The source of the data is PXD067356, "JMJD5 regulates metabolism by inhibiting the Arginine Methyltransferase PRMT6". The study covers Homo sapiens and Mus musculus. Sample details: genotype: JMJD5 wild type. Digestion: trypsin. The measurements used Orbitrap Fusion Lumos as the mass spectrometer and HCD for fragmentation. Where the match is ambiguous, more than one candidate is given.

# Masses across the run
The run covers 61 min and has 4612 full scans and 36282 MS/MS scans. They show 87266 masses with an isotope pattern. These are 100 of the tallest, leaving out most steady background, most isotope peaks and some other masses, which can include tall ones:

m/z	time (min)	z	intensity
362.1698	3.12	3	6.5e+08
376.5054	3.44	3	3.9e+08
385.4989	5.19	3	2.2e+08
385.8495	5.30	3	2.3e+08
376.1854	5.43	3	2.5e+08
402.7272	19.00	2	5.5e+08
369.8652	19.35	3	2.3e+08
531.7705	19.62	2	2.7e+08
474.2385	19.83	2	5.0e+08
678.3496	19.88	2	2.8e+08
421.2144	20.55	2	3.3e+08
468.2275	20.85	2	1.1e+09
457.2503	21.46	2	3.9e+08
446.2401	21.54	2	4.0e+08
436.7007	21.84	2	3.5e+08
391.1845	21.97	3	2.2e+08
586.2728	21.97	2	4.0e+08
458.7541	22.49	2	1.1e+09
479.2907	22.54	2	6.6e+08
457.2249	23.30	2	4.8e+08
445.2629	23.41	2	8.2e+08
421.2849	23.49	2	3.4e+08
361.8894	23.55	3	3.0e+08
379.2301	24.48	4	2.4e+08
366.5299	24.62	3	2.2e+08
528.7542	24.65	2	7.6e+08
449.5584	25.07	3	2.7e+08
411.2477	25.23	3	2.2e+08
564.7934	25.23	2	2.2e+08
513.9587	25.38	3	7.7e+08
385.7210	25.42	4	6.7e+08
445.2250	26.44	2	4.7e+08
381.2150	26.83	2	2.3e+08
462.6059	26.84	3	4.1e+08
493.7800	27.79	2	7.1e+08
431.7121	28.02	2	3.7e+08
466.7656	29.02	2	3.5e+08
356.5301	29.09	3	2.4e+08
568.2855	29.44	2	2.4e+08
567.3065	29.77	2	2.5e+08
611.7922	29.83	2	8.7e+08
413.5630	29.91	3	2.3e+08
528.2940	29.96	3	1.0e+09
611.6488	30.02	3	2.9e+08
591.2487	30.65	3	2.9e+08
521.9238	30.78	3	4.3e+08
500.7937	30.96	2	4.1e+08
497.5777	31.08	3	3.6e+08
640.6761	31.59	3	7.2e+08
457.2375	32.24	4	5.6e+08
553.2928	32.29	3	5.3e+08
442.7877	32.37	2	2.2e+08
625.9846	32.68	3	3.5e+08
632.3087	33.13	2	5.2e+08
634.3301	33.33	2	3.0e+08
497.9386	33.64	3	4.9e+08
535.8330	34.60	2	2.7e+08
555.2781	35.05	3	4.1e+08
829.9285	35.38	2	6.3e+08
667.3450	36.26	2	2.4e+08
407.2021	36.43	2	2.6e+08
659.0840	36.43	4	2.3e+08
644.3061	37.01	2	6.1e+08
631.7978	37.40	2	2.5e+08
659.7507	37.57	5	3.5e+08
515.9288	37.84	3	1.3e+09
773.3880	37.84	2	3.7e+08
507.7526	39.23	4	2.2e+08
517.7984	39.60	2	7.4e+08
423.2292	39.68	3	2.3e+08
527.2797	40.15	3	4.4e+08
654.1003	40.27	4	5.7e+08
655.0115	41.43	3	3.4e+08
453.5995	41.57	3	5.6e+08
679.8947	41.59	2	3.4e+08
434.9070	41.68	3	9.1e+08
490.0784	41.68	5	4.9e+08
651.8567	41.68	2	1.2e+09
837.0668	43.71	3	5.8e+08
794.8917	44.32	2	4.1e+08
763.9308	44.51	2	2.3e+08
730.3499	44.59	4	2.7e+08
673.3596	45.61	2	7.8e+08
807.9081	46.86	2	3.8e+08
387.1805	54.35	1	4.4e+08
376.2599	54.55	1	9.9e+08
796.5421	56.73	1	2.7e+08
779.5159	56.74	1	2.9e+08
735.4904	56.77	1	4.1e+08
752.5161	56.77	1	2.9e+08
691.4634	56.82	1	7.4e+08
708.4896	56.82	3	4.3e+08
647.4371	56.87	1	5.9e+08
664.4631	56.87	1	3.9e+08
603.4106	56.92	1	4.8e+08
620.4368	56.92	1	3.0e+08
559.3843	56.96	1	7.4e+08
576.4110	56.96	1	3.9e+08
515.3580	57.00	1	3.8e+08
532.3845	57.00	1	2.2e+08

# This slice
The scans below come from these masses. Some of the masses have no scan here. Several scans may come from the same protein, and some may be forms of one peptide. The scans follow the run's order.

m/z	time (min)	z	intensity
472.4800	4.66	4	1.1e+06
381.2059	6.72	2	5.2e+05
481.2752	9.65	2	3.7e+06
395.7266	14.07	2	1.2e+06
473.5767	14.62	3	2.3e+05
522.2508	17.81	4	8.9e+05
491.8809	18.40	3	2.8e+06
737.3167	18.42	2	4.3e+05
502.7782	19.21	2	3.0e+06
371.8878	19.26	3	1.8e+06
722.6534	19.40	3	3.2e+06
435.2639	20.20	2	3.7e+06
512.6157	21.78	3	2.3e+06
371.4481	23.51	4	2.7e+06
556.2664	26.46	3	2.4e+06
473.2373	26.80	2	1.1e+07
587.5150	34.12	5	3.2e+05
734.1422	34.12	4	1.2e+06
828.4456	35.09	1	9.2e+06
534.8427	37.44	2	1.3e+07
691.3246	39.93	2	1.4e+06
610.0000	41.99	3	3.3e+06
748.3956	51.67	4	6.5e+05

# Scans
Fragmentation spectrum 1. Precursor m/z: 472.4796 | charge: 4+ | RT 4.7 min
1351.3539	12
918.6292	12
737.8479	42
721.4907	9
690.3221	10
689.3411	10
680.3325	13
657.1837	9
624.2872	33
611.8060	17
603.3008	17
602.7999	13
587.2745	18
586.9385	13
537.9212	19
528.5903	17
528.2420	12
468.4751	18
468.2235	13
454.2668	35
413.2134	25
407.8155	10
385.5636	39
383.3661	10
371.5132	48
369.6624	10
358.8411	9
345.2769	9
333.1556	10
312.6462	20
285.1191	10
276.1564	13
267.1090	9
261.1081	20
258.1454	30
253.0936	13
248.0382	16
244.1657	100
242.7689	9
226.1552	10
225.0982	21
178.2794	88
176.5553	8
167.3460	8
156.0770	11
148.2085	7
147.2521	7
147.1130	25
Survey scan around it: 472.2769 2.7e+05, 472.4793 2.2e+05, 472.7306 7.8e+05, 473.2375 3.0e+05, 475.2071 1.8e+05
Assignment: SHRQDAARQATHDHEK
Probability correct: 90%
Alternatives: none found
Fragment assignments: 147.1130 = y_1 +K, 276.1564 = y_2 +E, 413.2134 = y_3 +H, 528.2420 = y_4 +D, 333.1556 = y_5++ +H, 225.0982 = b_2 +SH, 624.2872 = b_5 +RQD, 312.6462 = b_5++, 611.8060 = b_11++, 680.3325 = b_12++ +H, 737.8479 = b_13++ +D, 537.9212 = b_14+++ +H, 258.1454 = y_2-H2O, 602.7999 = b_11-H2O++, 468.2235 = precursor-NH3++++, 468.4751 = precursor-NH3++++ isotope, 603.3008 = b_11-H2O++ isotope

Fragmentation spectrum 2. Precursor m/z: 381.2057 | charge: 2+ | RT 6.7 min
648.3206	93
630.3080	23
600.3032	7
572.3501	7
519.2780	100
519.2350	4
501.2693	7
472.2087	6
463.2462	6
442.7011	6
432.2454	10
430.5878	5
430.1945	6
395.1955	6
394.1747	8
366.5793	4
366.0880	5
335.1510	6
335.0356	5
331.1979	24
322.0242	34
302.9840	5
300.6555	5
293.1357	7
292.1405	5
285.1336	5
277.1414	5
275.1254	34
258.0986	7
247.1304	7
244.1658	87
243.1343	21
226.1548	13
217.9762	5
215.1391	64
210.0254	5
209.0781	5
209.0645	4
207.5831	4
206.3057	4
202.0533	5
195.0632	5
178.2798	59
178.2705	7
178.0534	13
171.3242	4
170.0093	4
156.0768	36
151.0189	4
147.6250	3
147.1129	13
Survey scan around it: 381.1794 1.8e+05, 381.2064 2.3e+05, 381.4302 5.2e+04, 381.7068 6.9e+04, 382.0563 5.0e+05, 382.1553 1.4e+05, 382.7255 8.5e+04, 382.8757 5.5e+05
Assignment: LESTSPK
Probability correct: 99%
Alternatives: none found
Fragment assignments: 147.1129 = y_1 +K, 244.1658 = y_2 +P, 331.1979 = y_3 +S, 432.2454 = y_4 +T, 519.2780 = y_5 +S, 648.3206 = y_6 +E, 243.1343 = b_2 +LE, 226.1548 = y_2-H2O, 501.2693 = y_5-H2O, 630.3080 = y_6-H2O, 215.1391 = a_2

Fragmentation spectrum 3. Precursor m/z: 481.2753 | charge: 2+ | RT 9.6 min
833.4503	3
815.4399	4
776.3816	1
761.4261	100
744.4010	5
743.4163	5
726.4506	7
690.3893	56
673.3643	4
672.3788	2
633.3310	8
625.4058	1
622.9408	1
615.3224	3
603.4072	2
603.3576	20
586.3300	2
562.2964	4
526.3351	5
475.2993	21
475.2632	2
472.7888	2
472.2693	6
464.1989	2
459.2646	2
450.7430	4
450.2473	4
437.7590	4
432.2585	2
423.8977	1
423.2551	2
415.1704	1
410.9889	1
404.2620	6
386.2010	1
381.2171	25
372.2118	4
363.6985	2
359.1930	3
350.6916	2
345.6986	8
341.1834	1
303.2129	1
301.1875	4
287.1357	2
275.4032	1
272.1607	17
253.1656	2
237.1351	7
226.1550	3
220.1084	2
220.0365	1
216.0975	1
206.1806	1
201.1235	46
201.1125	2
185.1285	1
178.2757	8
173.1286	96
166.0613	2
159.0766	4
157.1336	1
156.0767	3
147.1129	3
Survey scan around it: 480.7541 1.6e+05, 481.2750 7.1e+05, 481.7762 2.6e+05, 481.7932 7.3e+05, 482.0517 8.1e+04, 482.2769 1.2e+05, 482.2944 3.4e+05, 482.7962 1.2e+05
Assignment: SLASQATRK
Probability correct: 99%
Alternatives: none found
Fragment assignments: 147.1129 = y_1 +K, 303.2129 = y_2 +R, 404.2620 = y_3 +T, 475.2993 = y_4 +A, 603.3576 = y_5 +Q, 690.3893 = y_6 +S, 345.6986 = y_6++, 761.4261 = y_7 +A, 381.2171 = y_7++, 437.7590 = y_8++ +L, 201.1235 = b_2 +SL, 272.1607 = b_3 +A, 359.1930 = b_4 +S, 815.4399 = b_8, 586.3300 = y_5-NH3, 672.3788 = y_6-H2O, 673.3643 = y_6-NH3, 743.4163 = y_7-H2O, 744.4010 = y_7-NH3, 372.2118 = y_7-H2O++, 341.1834 = b_4-H2O, 173.1286 = a_2, 472.2693 = precursor-H2O++, 157.1336 = int. LA-CO, 159.0766 = int. AS, 185.1285 = int. LA, 216.0975 = int. SQ, 287.1357 = int. ASQ
Probably mixed in: VHTVPKPGK (2+), giving 237.1351 = b_2, 301.1875 = y_3, 526.3351 = y_5, 625.4058 = y_6, 726.4506 = y_7

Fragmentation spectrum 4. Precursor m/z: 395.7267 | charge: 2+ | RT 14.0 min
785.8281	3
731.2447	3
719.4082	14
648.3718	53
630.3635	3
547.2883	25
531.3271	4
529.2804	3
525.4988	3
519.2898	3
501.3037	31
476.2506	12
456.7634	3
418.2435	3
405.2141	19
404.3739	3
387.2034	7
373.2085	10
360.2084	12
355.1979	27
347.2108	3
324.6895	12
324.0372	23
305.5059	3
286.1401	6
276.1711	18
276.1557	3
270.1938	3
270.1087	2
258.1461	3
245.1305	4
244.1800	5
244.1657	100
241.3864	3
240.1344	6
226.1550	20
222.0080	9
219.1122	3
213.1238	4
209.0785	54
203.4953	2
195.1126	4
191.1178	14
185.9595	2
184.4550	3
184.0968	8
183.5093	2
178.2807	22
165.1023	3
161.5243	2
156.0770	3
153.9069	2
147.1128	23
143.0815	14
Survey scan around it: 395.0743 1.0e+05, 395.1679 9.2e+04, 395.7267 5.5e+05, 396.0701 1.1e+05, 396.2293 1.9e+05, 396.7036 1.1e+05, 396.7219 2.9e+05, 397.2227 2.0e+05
Assignment: AAFKEPK
Probability correct: 99%
Alternatives: none found
Fragment assignments: 147.1128 = y_1 +K, 244.1657 = y_2 +P, 373.2085 = y_3 +E, 501.3037 = y_4 +K, 648.3718 = y_5 +F, 324.6895 = y_5++, 719.4082 = y_6 +A, 360.2084 = y_6++, 143.0815 = b_2 +AA, 418.2435 = b_4 +FK, 547.2883 = b_5 +E, 226.1550 = y_2-H2O, 355.1979 = y_3-H2O, 630.3635 = y_5-H2O, 529.2804 = b_5-H2O, 519.2898 = a_5, 191.1178 = int. AF-CO, 219.1122 = int. AF, 240.1344 = int. KE-H2O, 258.1461 = int. KE, 276.1711 = int. FK, 347.2108 = int. AFK, 387.2034 = int. FKE-H2O, 405.2141 = int. FKE, 476.2506 = int. AFKE

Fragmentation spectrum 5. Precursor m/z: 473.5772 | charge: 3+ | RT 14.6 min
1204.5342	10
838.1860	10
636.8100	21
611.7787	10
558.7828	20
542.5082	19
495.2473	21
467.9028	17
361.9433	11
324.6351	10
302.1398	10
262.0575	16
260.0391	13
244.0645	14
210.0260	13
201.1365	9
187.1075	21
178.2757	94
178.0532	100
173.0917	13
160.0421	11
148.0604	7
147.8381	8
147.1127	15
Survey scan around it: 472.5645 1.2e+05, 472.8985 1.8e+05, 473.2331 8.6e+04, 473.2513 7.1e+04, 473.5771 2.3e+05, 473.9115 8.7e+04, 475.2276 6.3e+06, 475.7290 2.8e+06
Assignment: unidentified

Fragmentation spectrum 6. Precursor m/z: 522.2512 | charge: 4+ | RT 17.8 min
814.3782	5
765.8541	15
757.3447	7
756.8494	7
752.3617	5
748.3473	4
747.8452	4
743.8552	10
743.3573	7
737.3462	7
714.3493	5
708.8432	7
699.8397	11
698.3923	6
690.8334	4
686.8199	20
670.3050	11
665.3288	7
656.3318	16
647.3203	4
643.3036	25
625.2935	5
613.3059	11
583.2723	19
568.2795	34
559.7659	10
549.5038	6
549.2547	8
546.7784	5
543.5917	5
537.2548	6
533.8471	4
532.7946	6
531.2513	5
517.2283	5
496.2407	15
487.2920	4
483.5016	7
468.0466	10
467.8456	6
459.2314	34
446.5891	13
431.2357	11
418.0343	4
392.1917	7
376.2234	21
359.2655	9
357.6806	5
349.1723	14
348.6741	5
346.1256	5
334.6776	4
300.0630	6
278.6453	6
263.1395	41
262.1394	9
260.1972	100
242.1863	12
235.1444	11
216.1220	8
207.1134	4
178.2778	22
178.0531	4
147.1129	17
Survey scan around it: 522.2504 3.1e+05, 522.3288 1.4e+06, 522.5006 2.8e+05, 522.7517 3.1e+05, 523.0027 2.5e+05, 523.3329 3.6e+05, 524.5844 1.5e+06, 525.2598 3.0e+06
Assignment: GSRSAPGTSPRTSSSSSFSDK
Probability correct: 99%
Alternatives: none found
Fragment assignments: 147.1129 = y_1 +K, 262.1394 = y_2 +D, 349.1723 = y_3 +S, 496.2407 = y_4 +F, 583.2723 = y_5 +S, 670.3050 = y_6 +S, 643.3036 = y_12++, 686.8199 = y_13++ +S, 737.3462 = y_14++ +T, 765.8541 = y_15++ +G, 814.3782 = y_16++ +P, 459.2314 = b_5, 278.6453 = b_6++ +P, 613.3059 = b_7 +G, 714.3493 = b_8 +T, 357.6806 = b_8++, 665.3288 = b_14++, 708.8432 = b_15++ +S, 752.3617 = b_16++ +S, 756.8494 = y_15-H2O++, 348.6741 = b_8-H2O++, 392.1917 = b_9-H2O++, 699.8397 = b_15-H2O++, 743.3573 = b_16-H2O++, 743.8552 = b_16-NH3++, 431.2357 = a_5, 757.3447 = y_15-H2O++ isotope

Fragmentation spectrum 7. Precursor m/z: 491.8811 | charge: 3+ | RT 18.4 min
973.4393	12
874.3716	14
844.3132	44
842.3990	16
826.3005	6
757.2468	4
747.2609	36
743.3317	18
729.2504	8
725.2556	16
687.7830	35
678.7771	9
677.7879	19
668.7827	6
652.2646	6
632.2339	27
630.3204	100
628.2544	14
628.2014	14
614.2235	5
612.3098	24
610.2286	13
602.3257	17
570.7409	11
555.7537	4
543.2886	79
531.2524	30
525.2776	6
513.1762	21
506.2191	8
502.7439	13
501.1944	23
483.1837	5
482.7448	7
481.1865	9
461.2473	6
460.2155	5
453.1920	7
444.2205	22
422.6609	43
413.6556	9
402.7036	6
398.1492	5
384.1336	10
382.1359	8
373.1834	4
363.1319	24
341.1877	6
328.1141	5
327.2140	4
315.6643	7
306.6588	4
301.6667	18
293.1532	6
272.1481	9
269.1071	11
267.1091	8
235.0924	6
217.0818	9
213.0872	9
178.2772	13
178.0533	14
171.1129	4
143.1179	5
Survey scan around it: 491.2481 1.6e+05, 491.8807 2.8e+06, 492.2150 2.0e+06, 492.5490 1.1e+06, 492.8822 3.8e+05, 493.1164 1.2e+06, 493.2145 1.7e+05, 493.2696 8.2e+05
Assignment: VARTDSPDMHEDT
Probability correct: 99%
Alternatives: none found
Fragment assignments: 235.0924 = y_2 +DT, 501.1944 = y_4 +HE, 632.2339 = y_5 +M, 747.2609 = y_6 +D, 844.3132 = y_7 +P, 422.6609 = y_7++, 652.2646 = y_11++, 687.7830 = y_12++ +A, 171.1129 = b_2 +VA, 327.2140 = b_3 +R, 543.2886 = b_5 +TD, 272.1481 = b_5++, 630.3204 = b_6 +S, 315.6643 = b_6++, 842.3990 = b_8 +PD, 973.4393 = b_9 +M, 555.7537 = b_10++ +H, 677.7879 = b_12++ +ED, 217.0818 = y_2-H2O, 483.1837 = y_4-H2O, 614.2235 = y_5-H2O, 729.2504 = y_6-H2O, 826.3005 = y_7-H2O, 413.6556 = y_7-H2O++, 678.7771 = y_12-H2O++, 525.2776 = b_5-H2O, 612.3098 = b_6-H2O, 306.6588 = b_6-H2O++, 668.7827 = b_12-H2O++, 143.1179 = a_2, 602.3257 = a_6, 213.0872 = int. PD, 267.1091 = int. HE, 269.1071 = int. MH, 373.1834 = int. RTD, 382.1359 = int. HED, 384.1336 = int. DMH, 398.1492 = int. MHE, 444.2205 = int. ARTD, 460.2155 = int. RTDS, 481.1865 = int. PDMH, 513.1762 = int. DMHE, 610.2286 = int. PDMHE, 725.2556 = int. PDMHED

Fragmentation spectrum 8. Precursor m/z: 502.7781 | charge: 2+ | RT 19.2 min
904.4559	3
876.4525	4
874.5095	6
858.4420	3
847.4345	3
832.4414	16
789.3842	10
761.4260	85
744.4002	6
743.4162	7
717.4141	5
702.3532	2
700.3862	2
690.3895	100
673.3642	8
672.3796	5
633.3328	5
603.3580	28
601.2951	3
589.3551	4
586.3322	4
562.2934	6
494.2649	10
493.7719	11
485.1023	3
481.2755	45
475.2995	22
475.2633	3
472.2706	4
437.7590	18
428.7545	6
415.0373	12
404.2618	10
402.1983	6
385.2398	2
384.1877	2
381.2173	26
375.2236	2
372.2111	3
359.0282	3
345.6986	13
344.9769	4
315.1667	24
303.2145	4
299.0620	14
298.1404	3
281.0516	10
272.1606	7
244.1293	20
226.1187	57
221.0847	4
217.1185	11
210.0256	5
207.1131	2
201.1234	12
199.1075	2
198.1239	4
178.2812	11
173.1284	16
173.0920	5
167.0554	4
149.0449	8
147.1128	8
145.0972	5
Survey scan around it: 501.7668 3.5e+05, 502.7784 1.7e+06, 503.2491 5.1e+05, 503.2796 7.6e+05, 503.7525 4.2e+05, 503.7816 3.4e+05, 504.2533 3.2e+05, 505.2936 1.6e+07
Compared with scan 3, the neutral mass is about 43.01 Da heavier. The peaks in common include scan 3's y_3, y_4, y_5, y_6, y_6++, y_7, y_7++ and y_8++. Moved by the same mass: that scan's b_2 to 244.1293, b_3 to 315.1667, b_4 to 402.1983, b_8 to 858.4420.
Assignment: [Carbamyl]-SLASQATRK
Probability correct: 90%
Alternatives: none found
Fragment assignments: 147.1128 = y_1 +K, 303.2145 = y_2 +R, 404.2618 = y_3 +T, 475.2995 = y_4 +A, 603.3580 = y_5 +Q, 690.3895 = y_6 +S, 345.6986 = y_6++, 761.4260 = y_7 +A, 381.2173 = y_7++, 874.5095 = y_8 +L, 437.7590 = y_8++, 244.1293 = b_2 +[Carbamyl]-SL, 315.1667 = b_3 +A, 402.1983 = b_4 +S, 601.2951 = b_6 +QA, 858.4420 = b_8 +TR, 586.3322 = y_5-NH3, 672.3796 = y_6-H2O, 673.3642 = y_6-NH3, 743.4162 = y_7-H2O, 744.4002 = y_7-NH3, 372.2111 = y_7-H2O++, 428.7545 = y_8-H2O++, 226.1187 = b_2-H2O, 384.1877 = b_4-H2O, 493.7719 = precursor-H2O++, 494.2649 = precursor-NH3++, 145.0972 = int. AT-CO, 173.0920 = int. AT, 272.1606 = int. LAS

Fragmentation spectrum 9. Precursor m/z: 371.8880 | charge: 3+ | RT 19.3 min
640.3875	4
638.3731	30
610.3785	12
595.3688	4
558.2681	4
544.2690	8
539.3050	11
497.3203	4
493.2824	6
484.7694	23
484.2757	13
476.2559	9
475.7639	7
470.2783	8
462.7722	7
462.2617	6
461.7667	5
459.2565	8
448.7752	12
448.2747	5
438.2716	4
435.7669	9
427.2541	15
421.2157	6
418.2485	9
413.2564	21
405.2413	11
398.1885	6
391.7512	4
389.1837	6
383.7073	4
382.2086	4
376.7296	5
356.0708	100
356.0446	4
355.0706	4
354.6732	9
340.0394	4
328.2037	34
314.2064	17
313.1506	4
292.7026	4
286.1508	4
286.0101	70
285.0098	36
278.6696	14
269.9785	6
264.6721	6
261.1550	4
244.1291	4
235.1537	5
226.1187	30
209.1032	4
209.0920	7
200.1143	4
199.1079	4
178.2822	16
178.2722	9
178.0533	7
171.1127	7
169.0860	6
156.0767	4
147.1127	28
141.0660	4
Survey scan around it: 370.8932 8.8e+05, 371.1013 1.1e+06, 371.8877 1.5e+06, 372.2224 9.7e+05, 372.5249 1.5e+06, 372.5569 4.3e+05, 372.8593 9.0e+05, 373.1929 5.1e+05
Assignment: [Carbamyl]-RLRSVPTNK
Probability correct: 85%
Alternatives: something else (15%)
Fragment assignments: 147.1127 = y_1 +K, 261.1550 = y_2 +N, 459.2565 = y_4 +PT, 200.1143 = b_1 +[Carbamyl]-R, 235.1537 = b_3++ +LR, 278.6696 = b_4++ +S, 328.2037 = b_5++ +V, 376.7296 = b_6++ +P, 427.2541 = b_7++ +T, 484.2757 = b_8++ +N, 244.1291 = y_2-NH3, 539.3050 = b_4-NH3, 638.3731 = b_5-NH3, 418.2485 = b_7-H2O++, 475.7639 = b_8-NH3++, 313.1506 = int. PTN

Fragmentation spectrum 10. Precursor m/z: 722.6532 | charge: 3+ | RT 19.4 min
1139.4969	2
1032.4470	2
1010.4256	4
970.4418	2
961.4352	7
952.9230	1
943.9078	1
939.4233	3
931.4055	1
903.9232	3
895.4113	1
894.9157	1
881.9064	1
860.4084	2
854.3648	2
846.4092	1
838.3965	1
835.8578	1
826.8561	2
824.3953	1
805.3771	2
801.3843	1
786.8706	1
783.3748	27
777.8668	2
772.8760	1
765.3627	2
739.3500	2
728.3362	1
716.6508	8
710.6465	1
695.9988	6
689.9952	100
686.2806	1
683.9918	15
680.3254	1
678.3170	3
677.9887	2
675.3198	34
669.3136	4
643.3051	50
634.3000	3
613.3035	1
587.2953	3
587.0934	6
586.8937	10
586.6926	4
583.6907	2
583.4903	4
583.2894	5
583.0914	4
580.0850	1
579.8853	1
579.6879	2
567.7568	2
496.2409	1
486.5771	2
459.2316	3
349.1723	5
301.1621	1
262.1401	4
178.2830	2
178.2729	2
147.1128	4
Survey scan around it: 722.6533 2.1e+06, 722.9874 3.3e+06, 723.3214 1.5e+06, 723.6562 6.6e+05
Compared with scan 6, the neutral mass is about 79.96 Da heavier. The peaks in common include that scan's b_5, b_7, y_1, y_2, y_3, y_4 and y_12++. Shifted by that mass, divided by the ion's charge: scan 6's y_16++ to 854.3648.
Assignment: GSRSAPGTS[Phospho]PRTSSSSSFSDK
Probability correct: 95%
Alternatives: none found
Fragment assignments: 147.1128 = y_1 +K, 262.1401 = y_2 +D, 349.1723 = y_3 +S, 496.2409 = y_4 +F, 931.4055 = y_9, 1032.4470 = y_10 +T, 643.3051 = y_12++ +PR, 854.3648 = y_16++, 301.1621 = b_3 +GSR, 459.2316 = b_5 +SA, 613.3035 = b_7 +PG, 567.7568 = b_11++, 835.8578 = b_17++, 1010.4256 = b_20++ +FSD, 634.3000 = y_12-H2O++, 728.3362 = y_14-H3PO4++, 805.3771 = y_16-H3PO4++, 783.3748 = b_9-H3PO4, 786.8706 = b_17-H3PO4++, 826.8561 = b_17-H2O++, 860.4084 = b_18-H3PO4++, 903.9232 = b_19-H3PO4++, 943.9078 = b_19-H2O++, 961.4352 = b_20-H3PO4++, 689.9952 = precursor-H3PO4+++, 716.6508 = precursor-H2O+++

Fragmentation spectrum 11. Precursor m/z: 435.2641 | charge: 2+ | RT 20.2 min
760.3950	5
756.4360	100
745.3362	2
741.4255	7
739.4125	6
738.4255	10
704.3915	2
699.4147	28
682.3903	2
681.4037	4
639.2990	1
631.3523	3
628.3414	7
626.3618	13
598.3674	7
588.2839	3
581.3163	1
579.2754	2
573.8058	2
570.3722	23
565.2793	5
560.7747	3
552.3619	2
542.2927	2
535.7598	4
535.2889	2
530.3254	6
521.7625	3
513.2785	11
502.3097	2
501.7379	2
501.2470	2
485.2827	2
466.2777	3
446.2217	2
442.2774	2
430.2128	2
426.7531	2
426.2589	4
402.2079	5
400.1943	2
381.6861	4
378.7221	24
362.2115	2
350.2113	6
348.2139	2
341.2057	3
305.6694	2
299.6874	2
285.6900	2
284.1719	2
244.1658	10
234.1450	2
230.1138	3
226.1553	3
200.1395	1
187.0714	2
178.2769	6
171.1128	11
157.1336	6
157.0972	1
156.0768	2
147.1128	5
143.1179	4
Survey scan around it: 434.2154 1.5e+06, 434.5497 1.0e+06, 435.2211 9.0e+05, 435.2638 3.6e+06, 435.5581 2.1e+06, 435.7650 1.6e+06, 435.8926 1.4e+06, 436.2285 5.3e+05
Assignment: LGEGRLPK
Probability correct: 99%
Alternatives: none found
Fragment assignments: 147.1128 = y_1 +K, 244.1658 = y_2 +P, 570.3722 = y_5 +GRL, 285.6900 = y_5++, 699.4147 = y_6 +E, 350.2113 = y_6++, 756.4360 = y_7 +G, 378.7221 = y_7++, 171.1128 = b_2 +LG, 513.2785 = b_5 +EGR, 626.3618 = b_6 +L, 362.2115 = b_7++ +P, 226.1553 = y_2-H2O, 681.4037 = y_6-H2O, 682.3903 = y_6-NH3, 341.2057 = y_6-H2O++, 738.4255 = y_7-H2O, 739.4125 = y_7-NH3, 143.1179 = a_2, 485.2827 = a_5, 598.3674 = a_6, 426.2589 = precursor-H2O++, 426.7531 = precursor-NH3++, 187.0714 = int. GE, 400.1943 = int. GEGR

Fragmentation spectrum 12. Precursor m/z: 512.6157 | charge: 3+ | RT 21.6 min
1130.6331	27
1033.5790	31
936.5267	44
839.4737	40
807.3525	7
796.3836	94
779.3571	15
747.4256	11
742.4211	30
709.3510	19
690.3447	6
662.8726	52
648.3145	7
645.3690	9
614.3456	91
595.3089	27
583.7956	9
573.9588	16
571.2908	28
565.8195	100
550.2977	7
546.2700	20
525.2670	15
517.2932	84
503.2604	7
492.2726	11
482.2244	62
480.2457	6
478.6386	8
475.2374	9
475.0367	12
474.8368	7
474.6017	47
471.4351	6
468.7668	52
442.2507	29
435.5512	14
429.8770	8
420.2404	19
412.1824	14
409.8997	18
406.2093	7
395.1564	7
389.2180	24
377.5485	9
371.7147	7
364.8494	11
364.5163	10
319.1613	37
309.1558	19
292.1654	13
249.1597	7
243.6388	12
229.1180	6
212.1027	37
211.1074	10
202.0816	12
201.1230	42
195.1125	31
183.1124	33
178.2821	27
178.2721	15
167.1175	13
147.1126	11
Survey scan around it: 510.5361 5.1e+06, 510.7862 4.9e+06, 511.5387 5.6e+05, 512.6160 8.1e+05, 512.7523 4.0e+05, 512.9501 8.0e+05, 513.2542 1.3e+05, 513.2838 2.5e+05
Assignment: GGPPPPPPPPPRASSK
Probability correct: 99%
Alternatives: none found
Fragment assignments: 147.1126 = y_1 +K, 645.3690 = y_6, 742.4211 = y_7 +P, 371.7147 = y_7++, 839.4737 = y_8 +P, 420.2404 = y_8++, 936.5267 = y_9 +P, 468.7668 = y_9++, 1033.5790 = y_10 +P, 517.2932 = y_10++, 1130.6331 = y_11 +P, 565.8195 = y_11++, 614.3456 = y_12++ +P, 662.8726 = y_13++ +P, 442.2507 = y_13+++, 474.6017 = y_14+++ +P, 212.1027 = b_3 +GGP, 309.1558 = b_4 +P, 406.2093 = b_5 +P, 503.2604 = b_6 +P, 167.1175 = int. PP-CO, 195.1125 = int. PP, 292.1654 = int. PPP, 389.2180 = int. PPPP

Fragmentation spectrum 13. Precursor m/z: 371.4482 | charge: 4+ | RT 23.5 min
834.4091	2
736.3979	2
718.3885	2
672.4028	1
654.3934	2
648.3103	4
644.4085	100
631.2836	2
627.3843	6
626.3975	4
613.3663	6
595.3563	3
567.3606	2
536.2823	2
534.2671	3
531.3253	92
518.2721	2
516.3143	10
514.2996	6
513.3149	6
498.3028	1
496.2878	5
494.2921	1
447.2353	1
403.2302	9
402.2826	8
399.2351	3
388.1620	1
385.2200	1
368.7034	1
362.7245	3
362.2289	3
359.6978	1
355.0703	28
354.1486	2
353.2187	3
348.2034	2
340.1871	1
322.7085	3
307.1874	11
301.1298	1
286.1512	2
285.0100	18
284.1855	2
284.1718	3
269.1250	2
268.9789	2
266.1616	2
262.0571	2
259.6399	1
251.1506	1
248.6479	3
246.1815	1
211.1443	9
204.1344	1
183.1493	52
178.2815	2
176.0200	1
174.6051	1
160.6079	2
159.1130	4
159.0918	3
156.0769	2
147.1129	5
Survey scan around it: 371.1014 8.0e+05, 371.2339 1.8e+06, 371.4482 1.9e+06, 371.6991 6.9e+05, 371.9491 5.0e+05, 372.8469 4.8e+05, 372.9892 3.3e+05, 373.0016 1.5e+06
Assignment: PLHSTLSVNSYHK
Probability correct: 99%
Alternatives: none found
Fragment assignments: 147.1129 = y_1 +K, 284.1718 = y_2 +H, 447.2353 = y_3 +Y, 534.2671 = y_4 +S, 648.3103 = y_5 +N, 834.4091 = y_7 +SV, 211.1443 = b_2 +PL, 348.2034 = b_3 +H, 174.6051 = b_3++, 536.2823 = b_5 +ST, 736.3979 = b_7 +LS, 368.7034 = b_7++, 266.1616 = y_2-H2O, 631.2836 = y_5-NH3, 518.2721 = b_5-H2O, 259.6399 = b_5-H2O++, 718.3885 = b_7-H2O, 359.6978 = b_7-H2O++, 183.1493 = a_2

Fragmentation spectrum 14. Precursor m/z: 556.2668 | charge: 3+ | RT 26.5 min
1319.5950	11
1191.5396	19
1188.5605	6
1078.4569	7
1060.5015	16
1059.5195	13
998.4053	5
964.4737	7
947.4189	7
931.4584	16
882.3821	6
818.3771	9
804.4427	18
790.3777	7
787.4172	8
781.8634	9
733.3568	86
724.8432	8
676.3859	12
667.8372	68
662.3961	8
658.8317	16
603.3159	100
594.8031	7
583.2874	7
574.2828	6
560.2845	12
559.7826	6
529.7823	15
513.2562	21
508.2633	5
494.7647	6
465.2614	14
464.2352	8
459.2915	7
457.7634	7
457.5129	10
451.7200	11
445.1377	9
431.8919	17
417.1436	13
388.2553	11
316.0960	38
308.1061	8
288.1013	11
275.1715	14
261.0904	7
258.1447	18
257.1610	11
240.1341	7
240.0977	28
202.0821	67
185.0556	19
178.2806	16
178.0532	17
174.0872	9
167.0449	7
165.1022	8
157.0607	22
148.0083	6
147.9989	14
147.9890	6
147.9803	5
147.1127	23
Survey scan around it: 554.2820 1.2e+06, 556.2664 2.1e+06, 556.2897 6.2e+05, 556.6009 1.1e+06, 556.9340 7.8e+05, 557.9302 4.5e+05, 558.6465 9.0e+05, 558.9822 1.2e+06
Assignment: SNMEFEERNAALQK
Probability correct: 99%
Alternatives: none found
Fragment assignments: 147.1127 = y_1 +K, 275.1715 = y_2 +Q, 388.2553 = y_3 +L, 459.2915 = y_4 +A, 465.2614 = y_8++, 529.7823 = y_9++ +E, 603.3159 = y_10++ +F, 667.8372 = y_11++ +E, 733.3568 = y_12++ +M, 790.3777 = y_13++ +N, 202.0821 = b_2 +SN, 257.1610 = y_2-H2O, 258.1447 = y_2-NH3, 594.8031 = y_10-NH3++, 658.8317 = y_11-H2O++, 724.8432 = y_12-NH3++, 781.8634 = y_13-NH3++, 185.0556 = b_2-NH3, 316.0960 = b_3-NH3, 445.1377 = b_4-NH3, 174.0872 = a_2, 261.0904 = int. ME

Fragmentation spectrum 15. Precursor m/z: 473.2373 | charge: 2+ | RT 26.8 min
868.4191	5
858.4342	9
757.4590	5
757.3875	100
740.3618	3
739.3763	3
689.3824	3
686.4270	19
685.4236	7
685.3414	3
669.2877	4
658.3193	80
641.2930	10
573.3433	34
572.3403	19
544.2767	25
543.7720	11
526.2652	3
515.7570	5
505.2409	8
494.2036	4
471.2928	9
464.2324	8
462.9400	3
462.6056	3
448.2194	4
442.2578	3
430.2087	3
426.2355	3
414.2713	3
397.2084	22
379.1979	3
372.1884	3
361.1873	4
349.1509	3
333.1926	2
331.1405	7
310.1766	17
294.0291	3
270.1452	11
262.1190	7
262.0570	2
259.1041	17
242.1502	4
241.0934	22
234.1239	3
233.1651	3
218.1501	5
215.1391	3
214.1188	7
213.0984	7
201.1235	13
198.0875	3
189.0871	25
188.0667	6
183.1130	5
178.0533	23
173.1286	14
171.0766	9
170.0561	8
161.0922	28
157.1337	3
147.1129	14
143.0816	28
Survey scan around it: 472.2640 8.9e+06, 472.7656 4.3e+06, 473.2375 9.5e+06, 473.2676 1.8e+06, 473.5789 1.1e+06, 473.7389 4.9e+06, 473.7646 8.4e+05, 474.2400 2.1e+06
Assignment: STVNFSYK
Probability correct: 99%
Alternatives: none found
Fragment assignments: 147.1129 = y_1 +K, 310.1766 = y_2 +Y, 397.2084 = y_3 +S, 544.2767 = y_4 +F, 658.3193 = y_5 +N, 757.3875 = y_6 +V, 379.1979 = y_6++, 858.4342 = y_7 +T, 189.0871 = b_2 +ST, 526.2652 = y_4-H2O, 641.2930 = y_5-NH3, 739.3763 = y_6-H2O, 740.3618 = y_6-NH3, 171.0766 = b_2-H2O, 270.1452 = b_3-H2O, 161.0922 = a_2, 464.2324 = precursor-H2O++, 173.1286 = int. TV-CO, 183.1130 = int. TV-H2O, 201.1235 = int. TV, 214.1188 = int. VN, 234.1239 = int. NF-CO, 262.1190 = int. NF, 331.1405 = int. NFS-H2O, 349.1509 = int. NFS, 361.1873 = int. VNF, 448.2194 = int. VNFS

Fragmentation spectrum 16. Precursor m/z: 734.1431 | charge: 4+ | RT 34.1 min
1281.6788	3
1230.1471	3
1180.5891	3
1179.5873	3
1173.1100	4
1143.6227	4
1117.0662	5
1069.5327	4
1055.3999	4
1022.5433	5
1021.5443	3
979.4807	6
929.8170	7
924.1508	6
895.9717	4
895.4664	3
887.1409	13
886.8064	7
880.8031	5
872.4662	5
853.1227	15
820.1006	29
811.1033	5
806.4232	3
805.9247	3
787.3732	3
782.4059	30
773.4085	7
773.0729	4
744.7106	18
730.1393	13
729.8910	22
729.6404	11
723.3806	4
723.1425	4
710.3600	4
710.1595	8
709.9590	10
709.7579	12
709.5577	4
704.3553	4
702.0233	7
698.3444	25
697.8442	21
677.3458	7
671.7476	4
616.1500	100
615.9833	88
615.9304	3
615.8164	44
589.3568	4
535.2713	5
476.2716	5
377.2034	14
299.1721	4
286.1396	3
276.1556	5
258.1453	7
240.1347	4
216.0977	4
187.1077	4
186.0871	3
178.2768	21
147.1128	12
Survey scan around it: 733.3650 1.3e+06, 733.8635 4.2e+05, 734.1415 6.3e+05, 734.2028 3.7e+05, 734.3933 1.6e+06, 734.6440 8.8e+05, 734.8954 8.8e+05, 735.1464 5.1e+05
Assignment: ASNRRPSVYLPTREYPSEQIIVTEK
Probability correct: 90%
Alternatives: none found
Fragment assignments: 147.1128 = y_1 +K, 276.1556 = y_2 +E, 377.2034 = y_3 +T, 476.2716 = y_4 +V, 589.3568 = y_5 +I, 1143.6227 = y_10, 895.4664 = y_15++, 895.9717 = b_15++, 702.0233 = b_18+++ +PSE, 744.7106 = b_19+++ +Q, 1173.1100 = b_20++ +I, 782.4059 = b_20+++, 820.1006 = b_21+++ +I, 853.1227 = b_22+++ +V, 886.8064 = b_23+++ +T, 929.8170 = b_24+++ +E, 258.1453 = y_2-H2O, 805.9247 = b_14-NH3++, 729.6404 = precursor-H2O++++, 729.8910 = precursor-NH3++++, 730.1393 = precursor-NH3++++ isotope, 806.4232 = b_14-NH3++ isotope, 887.1409 = b_23+++ isotope

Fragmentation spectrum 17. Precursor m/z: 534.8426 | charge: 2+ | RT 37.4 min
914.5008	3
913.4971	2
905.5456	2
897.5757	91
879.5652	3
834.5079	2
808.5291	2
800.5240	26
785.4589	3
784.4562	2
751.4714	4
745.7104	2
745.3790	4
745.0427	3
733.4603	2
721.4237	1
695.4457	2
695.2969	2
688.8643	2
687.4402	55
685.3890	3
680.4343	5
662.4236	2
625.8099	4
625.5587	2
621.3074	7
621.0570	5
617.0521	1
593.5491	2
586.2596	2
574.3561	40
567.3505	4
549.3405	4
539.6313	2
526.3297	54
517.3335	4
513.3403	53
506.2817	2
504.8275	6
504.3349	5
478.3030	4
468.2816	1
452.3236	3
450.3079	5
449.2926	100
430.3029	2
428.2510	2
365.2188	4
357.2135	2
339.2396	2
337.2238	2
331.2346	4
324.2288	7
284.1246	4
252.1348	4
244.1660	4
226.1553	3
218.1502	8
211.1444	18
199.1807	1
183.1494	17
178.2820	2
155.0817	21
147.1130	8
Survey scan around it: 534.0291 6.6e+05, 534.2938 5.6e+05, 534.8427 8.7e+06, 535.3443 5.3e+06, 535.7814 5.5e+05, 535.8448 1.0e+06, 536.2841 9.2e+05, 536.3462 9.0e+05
Assignment: [Carbamyl]-KPLIGTVVAK
Probability correct: 90%
Alternatives: none found
Fragment assignments: 147.1130 = y_1 +K, 218.1502 = y_2 +A, 517.3335 = y_5 +TVV, 574.3561 = y_6 +G, 687.4402 = y_7 +I, 800.5240 = y_8 +L, 897.5757 = y_9 +P, 449.2926 = y_9++, 879.5652 = y_9-H2O, 252.1348 = b_2-NH3, 365.2188 = b_3-NH3, 478.3030 = b_4-NH3, 834.5079 = b_8-NH3, 905.5456 = b_9-NH3, 526.3297 = precursor-NH3++, 183.1494 = int. PL-CO, 211.1444 = int. PL, 324.2288 = int. PLI, 357.2135 = int. GTVV

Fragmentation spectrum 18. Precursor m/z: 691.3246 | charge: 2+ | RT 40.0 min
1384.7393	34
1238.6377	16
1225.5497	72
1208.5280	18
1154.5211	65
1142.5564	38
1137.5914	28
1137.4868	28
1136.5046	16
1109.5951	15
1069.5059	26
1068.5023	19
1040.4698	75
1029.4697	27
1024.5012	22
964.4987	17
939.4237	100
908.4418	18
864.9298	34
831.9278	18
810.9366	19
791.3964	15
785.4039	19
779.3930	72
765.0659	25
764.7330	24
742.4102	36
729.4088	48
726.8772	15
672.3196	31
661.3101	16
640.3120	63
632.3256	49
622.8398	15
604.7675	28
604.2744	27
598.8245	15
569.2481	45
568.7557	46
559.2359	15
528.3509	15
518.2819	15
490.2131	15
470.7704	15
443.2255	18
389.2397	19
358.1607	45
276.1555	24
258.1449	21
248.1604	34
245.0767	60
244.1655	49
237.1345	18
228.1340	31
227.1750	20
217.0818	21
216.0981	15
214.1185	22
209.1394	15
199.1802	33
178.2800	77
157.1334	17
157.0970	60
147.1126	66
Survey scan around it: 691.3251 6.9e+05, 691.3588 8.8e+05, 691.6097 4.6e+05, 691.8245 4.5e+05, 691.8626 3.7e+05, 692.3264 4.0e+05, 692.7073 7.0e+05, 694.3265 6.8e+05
Assignment: [Carbamyl]-LANTC[Carbamidomethyl]FNEIEK
Probability correct: 85%
Alternatives: something else (15%)
Fragment assignments: 147.1126 = y_1 +K, 276.1555 = y_2 +E, 389.2397 = y_3 +I, 518.2819 = y_4 +E, 632.3256 = y_5 +N, 779.3930 = y_6 +F, 939.4237 = y_7 +C[Carbamidomethyl], 1040.4698 = y_8 +T, 1154.5211 = y_9 +N, 1225.5497 = y_10 +A, 157.0970 = b_1 +[Carbamyl]-L, 228.1340 = b_2 +A, 443.2255 = b_4 +NT, 258.1449 = y_2-H2O, 1136.5046 = y_9-H2O, 1137.4868 = y_9-NH3, 568.7557 = y_9-H2O++, 569.2481 = y_9-NH3++, 1208.5280 = y_10-NH3, 604.2744 = y_10-H2O++, 604.7675 = y_10-NH3++, 216.0981 = int. NT

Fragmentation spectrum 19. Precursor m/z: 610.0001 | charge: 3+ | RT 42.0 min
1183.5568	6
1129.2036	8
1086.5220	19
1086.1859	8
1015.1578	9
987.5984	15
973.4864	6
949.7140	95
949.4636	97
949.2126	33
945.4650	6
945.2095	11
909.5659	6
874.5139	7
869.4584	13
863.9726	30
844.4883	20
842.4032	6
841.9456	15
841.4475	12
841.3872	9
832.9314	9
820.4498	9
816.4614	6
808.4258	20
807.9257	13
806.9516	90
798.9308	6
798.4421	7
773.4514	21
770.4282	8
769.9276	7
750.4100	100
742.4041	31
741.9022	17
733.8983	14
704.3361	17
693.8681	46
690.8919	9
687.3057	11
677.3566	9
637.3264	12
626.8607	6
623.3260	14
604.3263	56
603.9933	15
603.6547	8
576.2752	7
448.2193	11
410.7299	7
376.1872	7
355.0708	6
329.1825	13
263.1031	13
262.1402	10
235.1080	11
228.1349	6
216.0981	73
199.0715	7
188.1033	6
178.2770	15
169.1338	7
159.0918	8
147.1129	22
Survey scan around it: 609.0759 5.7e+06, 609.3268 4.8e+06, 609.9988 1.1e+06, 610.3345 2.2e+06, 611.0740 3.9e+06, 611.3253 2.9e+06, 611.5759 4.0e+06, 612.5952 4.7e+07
Assignment: TNILLRYLHQQWDK
Probability correct: 99%
Alternatives: none found
Fragment assignments: 147.1129 = y_1 +K, 262.1402 = y_2 +D, 448.2193 = y_3 +W, 576.2752 = y_4 +Q, 704.3361 = y_5 +Q, 637.3264 = y_9++, 693.8681 = y_10++ +L, 750.4100 = y_11++ +L, 806.9516 = y_12++ +I, 863.9726 = y_13++ +N, 216.0981 = b_2 +TN, 329.1825 = b_3 +I, 874.5139 = b_7, 987.5984 = b_8 +L, 626.8607 = b_10++ +HQ, 690.8919 = b_11++ +Q, 841.4475 = b_13++ +WD, 687.3057 = y_5-NH3, 741.9022 = y_11-NH3++, 798.4421 = y_12-NH3++, 199.0715 = b_2-NH3, 832.9314 = b_13-NH3++, 188.1033 = a_2, 603.9933 = precursor-H2O+++, 604.3263 = precursor-NH3+++, 228.1349 = int. NI, 159.0918 = imm(W), 841.9456 = b_13++ isotope

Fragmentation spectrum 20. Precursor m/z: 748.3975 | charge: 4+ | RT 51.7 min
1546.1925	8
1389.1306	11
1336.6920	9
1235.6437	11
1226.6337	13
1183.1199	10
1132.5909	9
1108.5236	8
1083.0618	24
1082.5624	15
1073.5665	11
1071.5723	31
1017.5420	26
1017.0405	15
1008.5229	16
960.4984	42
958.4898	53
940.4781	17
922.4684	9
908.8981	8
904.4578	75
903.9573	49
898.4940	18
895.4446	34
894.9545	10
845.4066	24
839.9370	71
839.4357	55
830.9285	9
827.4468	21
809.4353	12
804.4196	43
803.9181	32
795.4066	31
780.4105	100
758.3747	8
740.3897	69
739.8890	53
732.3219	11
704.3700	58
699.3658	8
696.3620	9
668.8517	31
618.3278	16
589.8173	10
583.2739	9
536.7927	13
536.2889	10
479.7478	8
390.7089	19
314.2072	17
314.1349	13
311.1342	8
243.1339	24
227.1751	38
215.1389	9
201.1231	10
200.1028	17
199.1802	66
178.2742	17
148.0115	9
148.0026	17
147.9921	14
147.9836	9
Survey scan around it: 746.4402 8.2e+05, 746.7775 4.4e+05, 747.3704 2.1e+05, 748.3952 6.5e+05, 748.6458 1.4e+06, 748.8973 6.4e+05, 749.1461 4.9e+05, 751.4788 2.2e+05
Assignment: LISPESTVMLLEAQAATGGIIDPHRNEK
Probability correct: 99%
Alternatives: none found
Fragment assignments: 780.4105 = y_6, 390.7089 = y_6++, 895.4446 = y_7 +D, 1008.5229 = y_8 +I, 589.8173 = y_10++ +GI, 1235.6437 = y_11 +G, 618.3278 = y_11++, 1336.6920 = y_12 +T, 668.8517 = y_12++, 704.3700 = y_13++ +A, 739.8890 = y_14++ +A, 803.9181 = y_15++ +Q, 839.4357 = y_16++ +A, 903.9573 = y_17++ +E, 960.4984 = y_18++ +L, 1017.0405 = y_19++ +L, 1082.5624 = y_20++ +M, 227.1751 = b_2 +LI, 314.2072 = b_3 +S, 827.4468 = b_8, 958.4898 = b_9 +M, 1071.5723 = b_10 +L, 795.4066 = y_15-NH3++, 830.9285 = y_16-NH3++, 894.9545 = y_17-H2O++, 1073.5665 = y_20-H2O++, 809.4353 = b_8-H2O, 940.4781 = b_9-H2O, 199.1802 = a_2, 200.1028 = int. AQ, 201.1231 = int. IS, 215.1389 = int. LE-CO, 243.1339 = int. LE, 314.1349 = int. SPE, 740.3897 = y_14++ isotope, 804.4196 = y_15++ isotope, 839.9370 = y_16++ isotope, 904.4578 = y_17++ isotope, 1017.5420 = y_19++ isotope, 1083.0618 = y_20++ isotope

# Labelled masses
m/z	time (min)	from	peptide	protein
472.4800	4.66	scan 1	SHRQDAARQATHDHEK	HMG20A
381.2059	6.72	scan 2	LESTSPK	MLLT1 (or a close relative)
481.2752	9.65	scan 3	SLASQATRK	ARFGAP3
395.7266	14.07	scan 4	AAFKEPK	MLLT1
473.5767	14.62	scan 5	unknown	-
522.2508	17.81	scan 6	GSRSAPGTSPRTSSSSSFSDK	MLLT1
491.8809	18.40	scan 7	VARTDSPDMHEDT	DDA1
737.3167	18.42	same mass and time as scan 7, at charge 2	VARTDSPDMHEDT	DDA1
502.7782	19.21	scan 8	[Carbamyl]-SLASQATRK	ARFGAP3
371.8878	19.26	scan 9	[Carbamyl]-RLRSVPTNK	ARFGAP3
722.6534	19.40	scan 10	GSRSAPGTS[Phospho]PRTSSSSSFSDK	MLLT1
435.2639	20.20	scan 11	LGEGRLPK	MLLT1
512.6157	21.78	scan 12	GGPPPPPPPPPRASSK	MLLT1
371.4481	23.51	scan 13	PLHSTLSVNSYHK	STOX2
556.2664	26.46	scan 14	SNMEFEERNAALQK	HMG20A
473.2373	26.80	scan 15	STVNFSYK	STOX2
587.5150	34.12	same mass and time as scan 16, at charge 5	ASNRRPSVYLPTREYPSEQIIVTEK	DDA1
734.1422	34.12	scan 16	ASNRRPSVYLPTREYPSEQIIVTEK	DDA1
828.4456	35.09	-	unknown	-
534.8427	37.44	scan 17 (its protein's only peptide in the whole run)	[Carbamyl]-KPLIGTVVAK	Cdh5 (rests on one peptide)
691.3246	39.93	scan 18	[Carbamyl]-LANTC[Carbamidomethyl]FNEIEK	ARFGAP3
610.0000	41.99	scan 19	TNILLRYLHQQWDK	DDA1
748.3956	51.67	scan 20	LISPESTVMLLEAQAATGGIIDPHRNEK	DSP

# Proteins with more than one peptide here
- Scans 1 and 14: 2 peptides of High mobility group protein 20A (HMG20A, Q9NP66). These scans cover residues 191-206 and 242-255 of its 347 residues.
- Scans 2, 4, 6, 10, 11 and 12: 5 peptides of Protein ENL (MLLT1, Q03111). These scans cover residues 233-240, 249-255, 263-285 and 307-327 of its 559 residues. 1 of the peptides could also come from a close relative.
- Scans 3, 8, 9 and 18: 3 peptides of ADP-ribosylation factor GTPase-activating protein 3 (ARFGAP3, Q9NP61). These scans cover residues 15-23, 119-127 and 237-247 of its 516 residues.
- Scans 7, 16 and 19: 3 peptides of DET1- and DDB1-associated protein 1 (DDA1, Q9BW61). These scans cover residues 27-65 and 90-102 of its 102 residues.
- Scans 13 and 15: 2 peptides of Storkhead-box protein 2 (STOX2, Q9P2F5). These scans cover residues 242-249 and 706-718 of its 926 residues.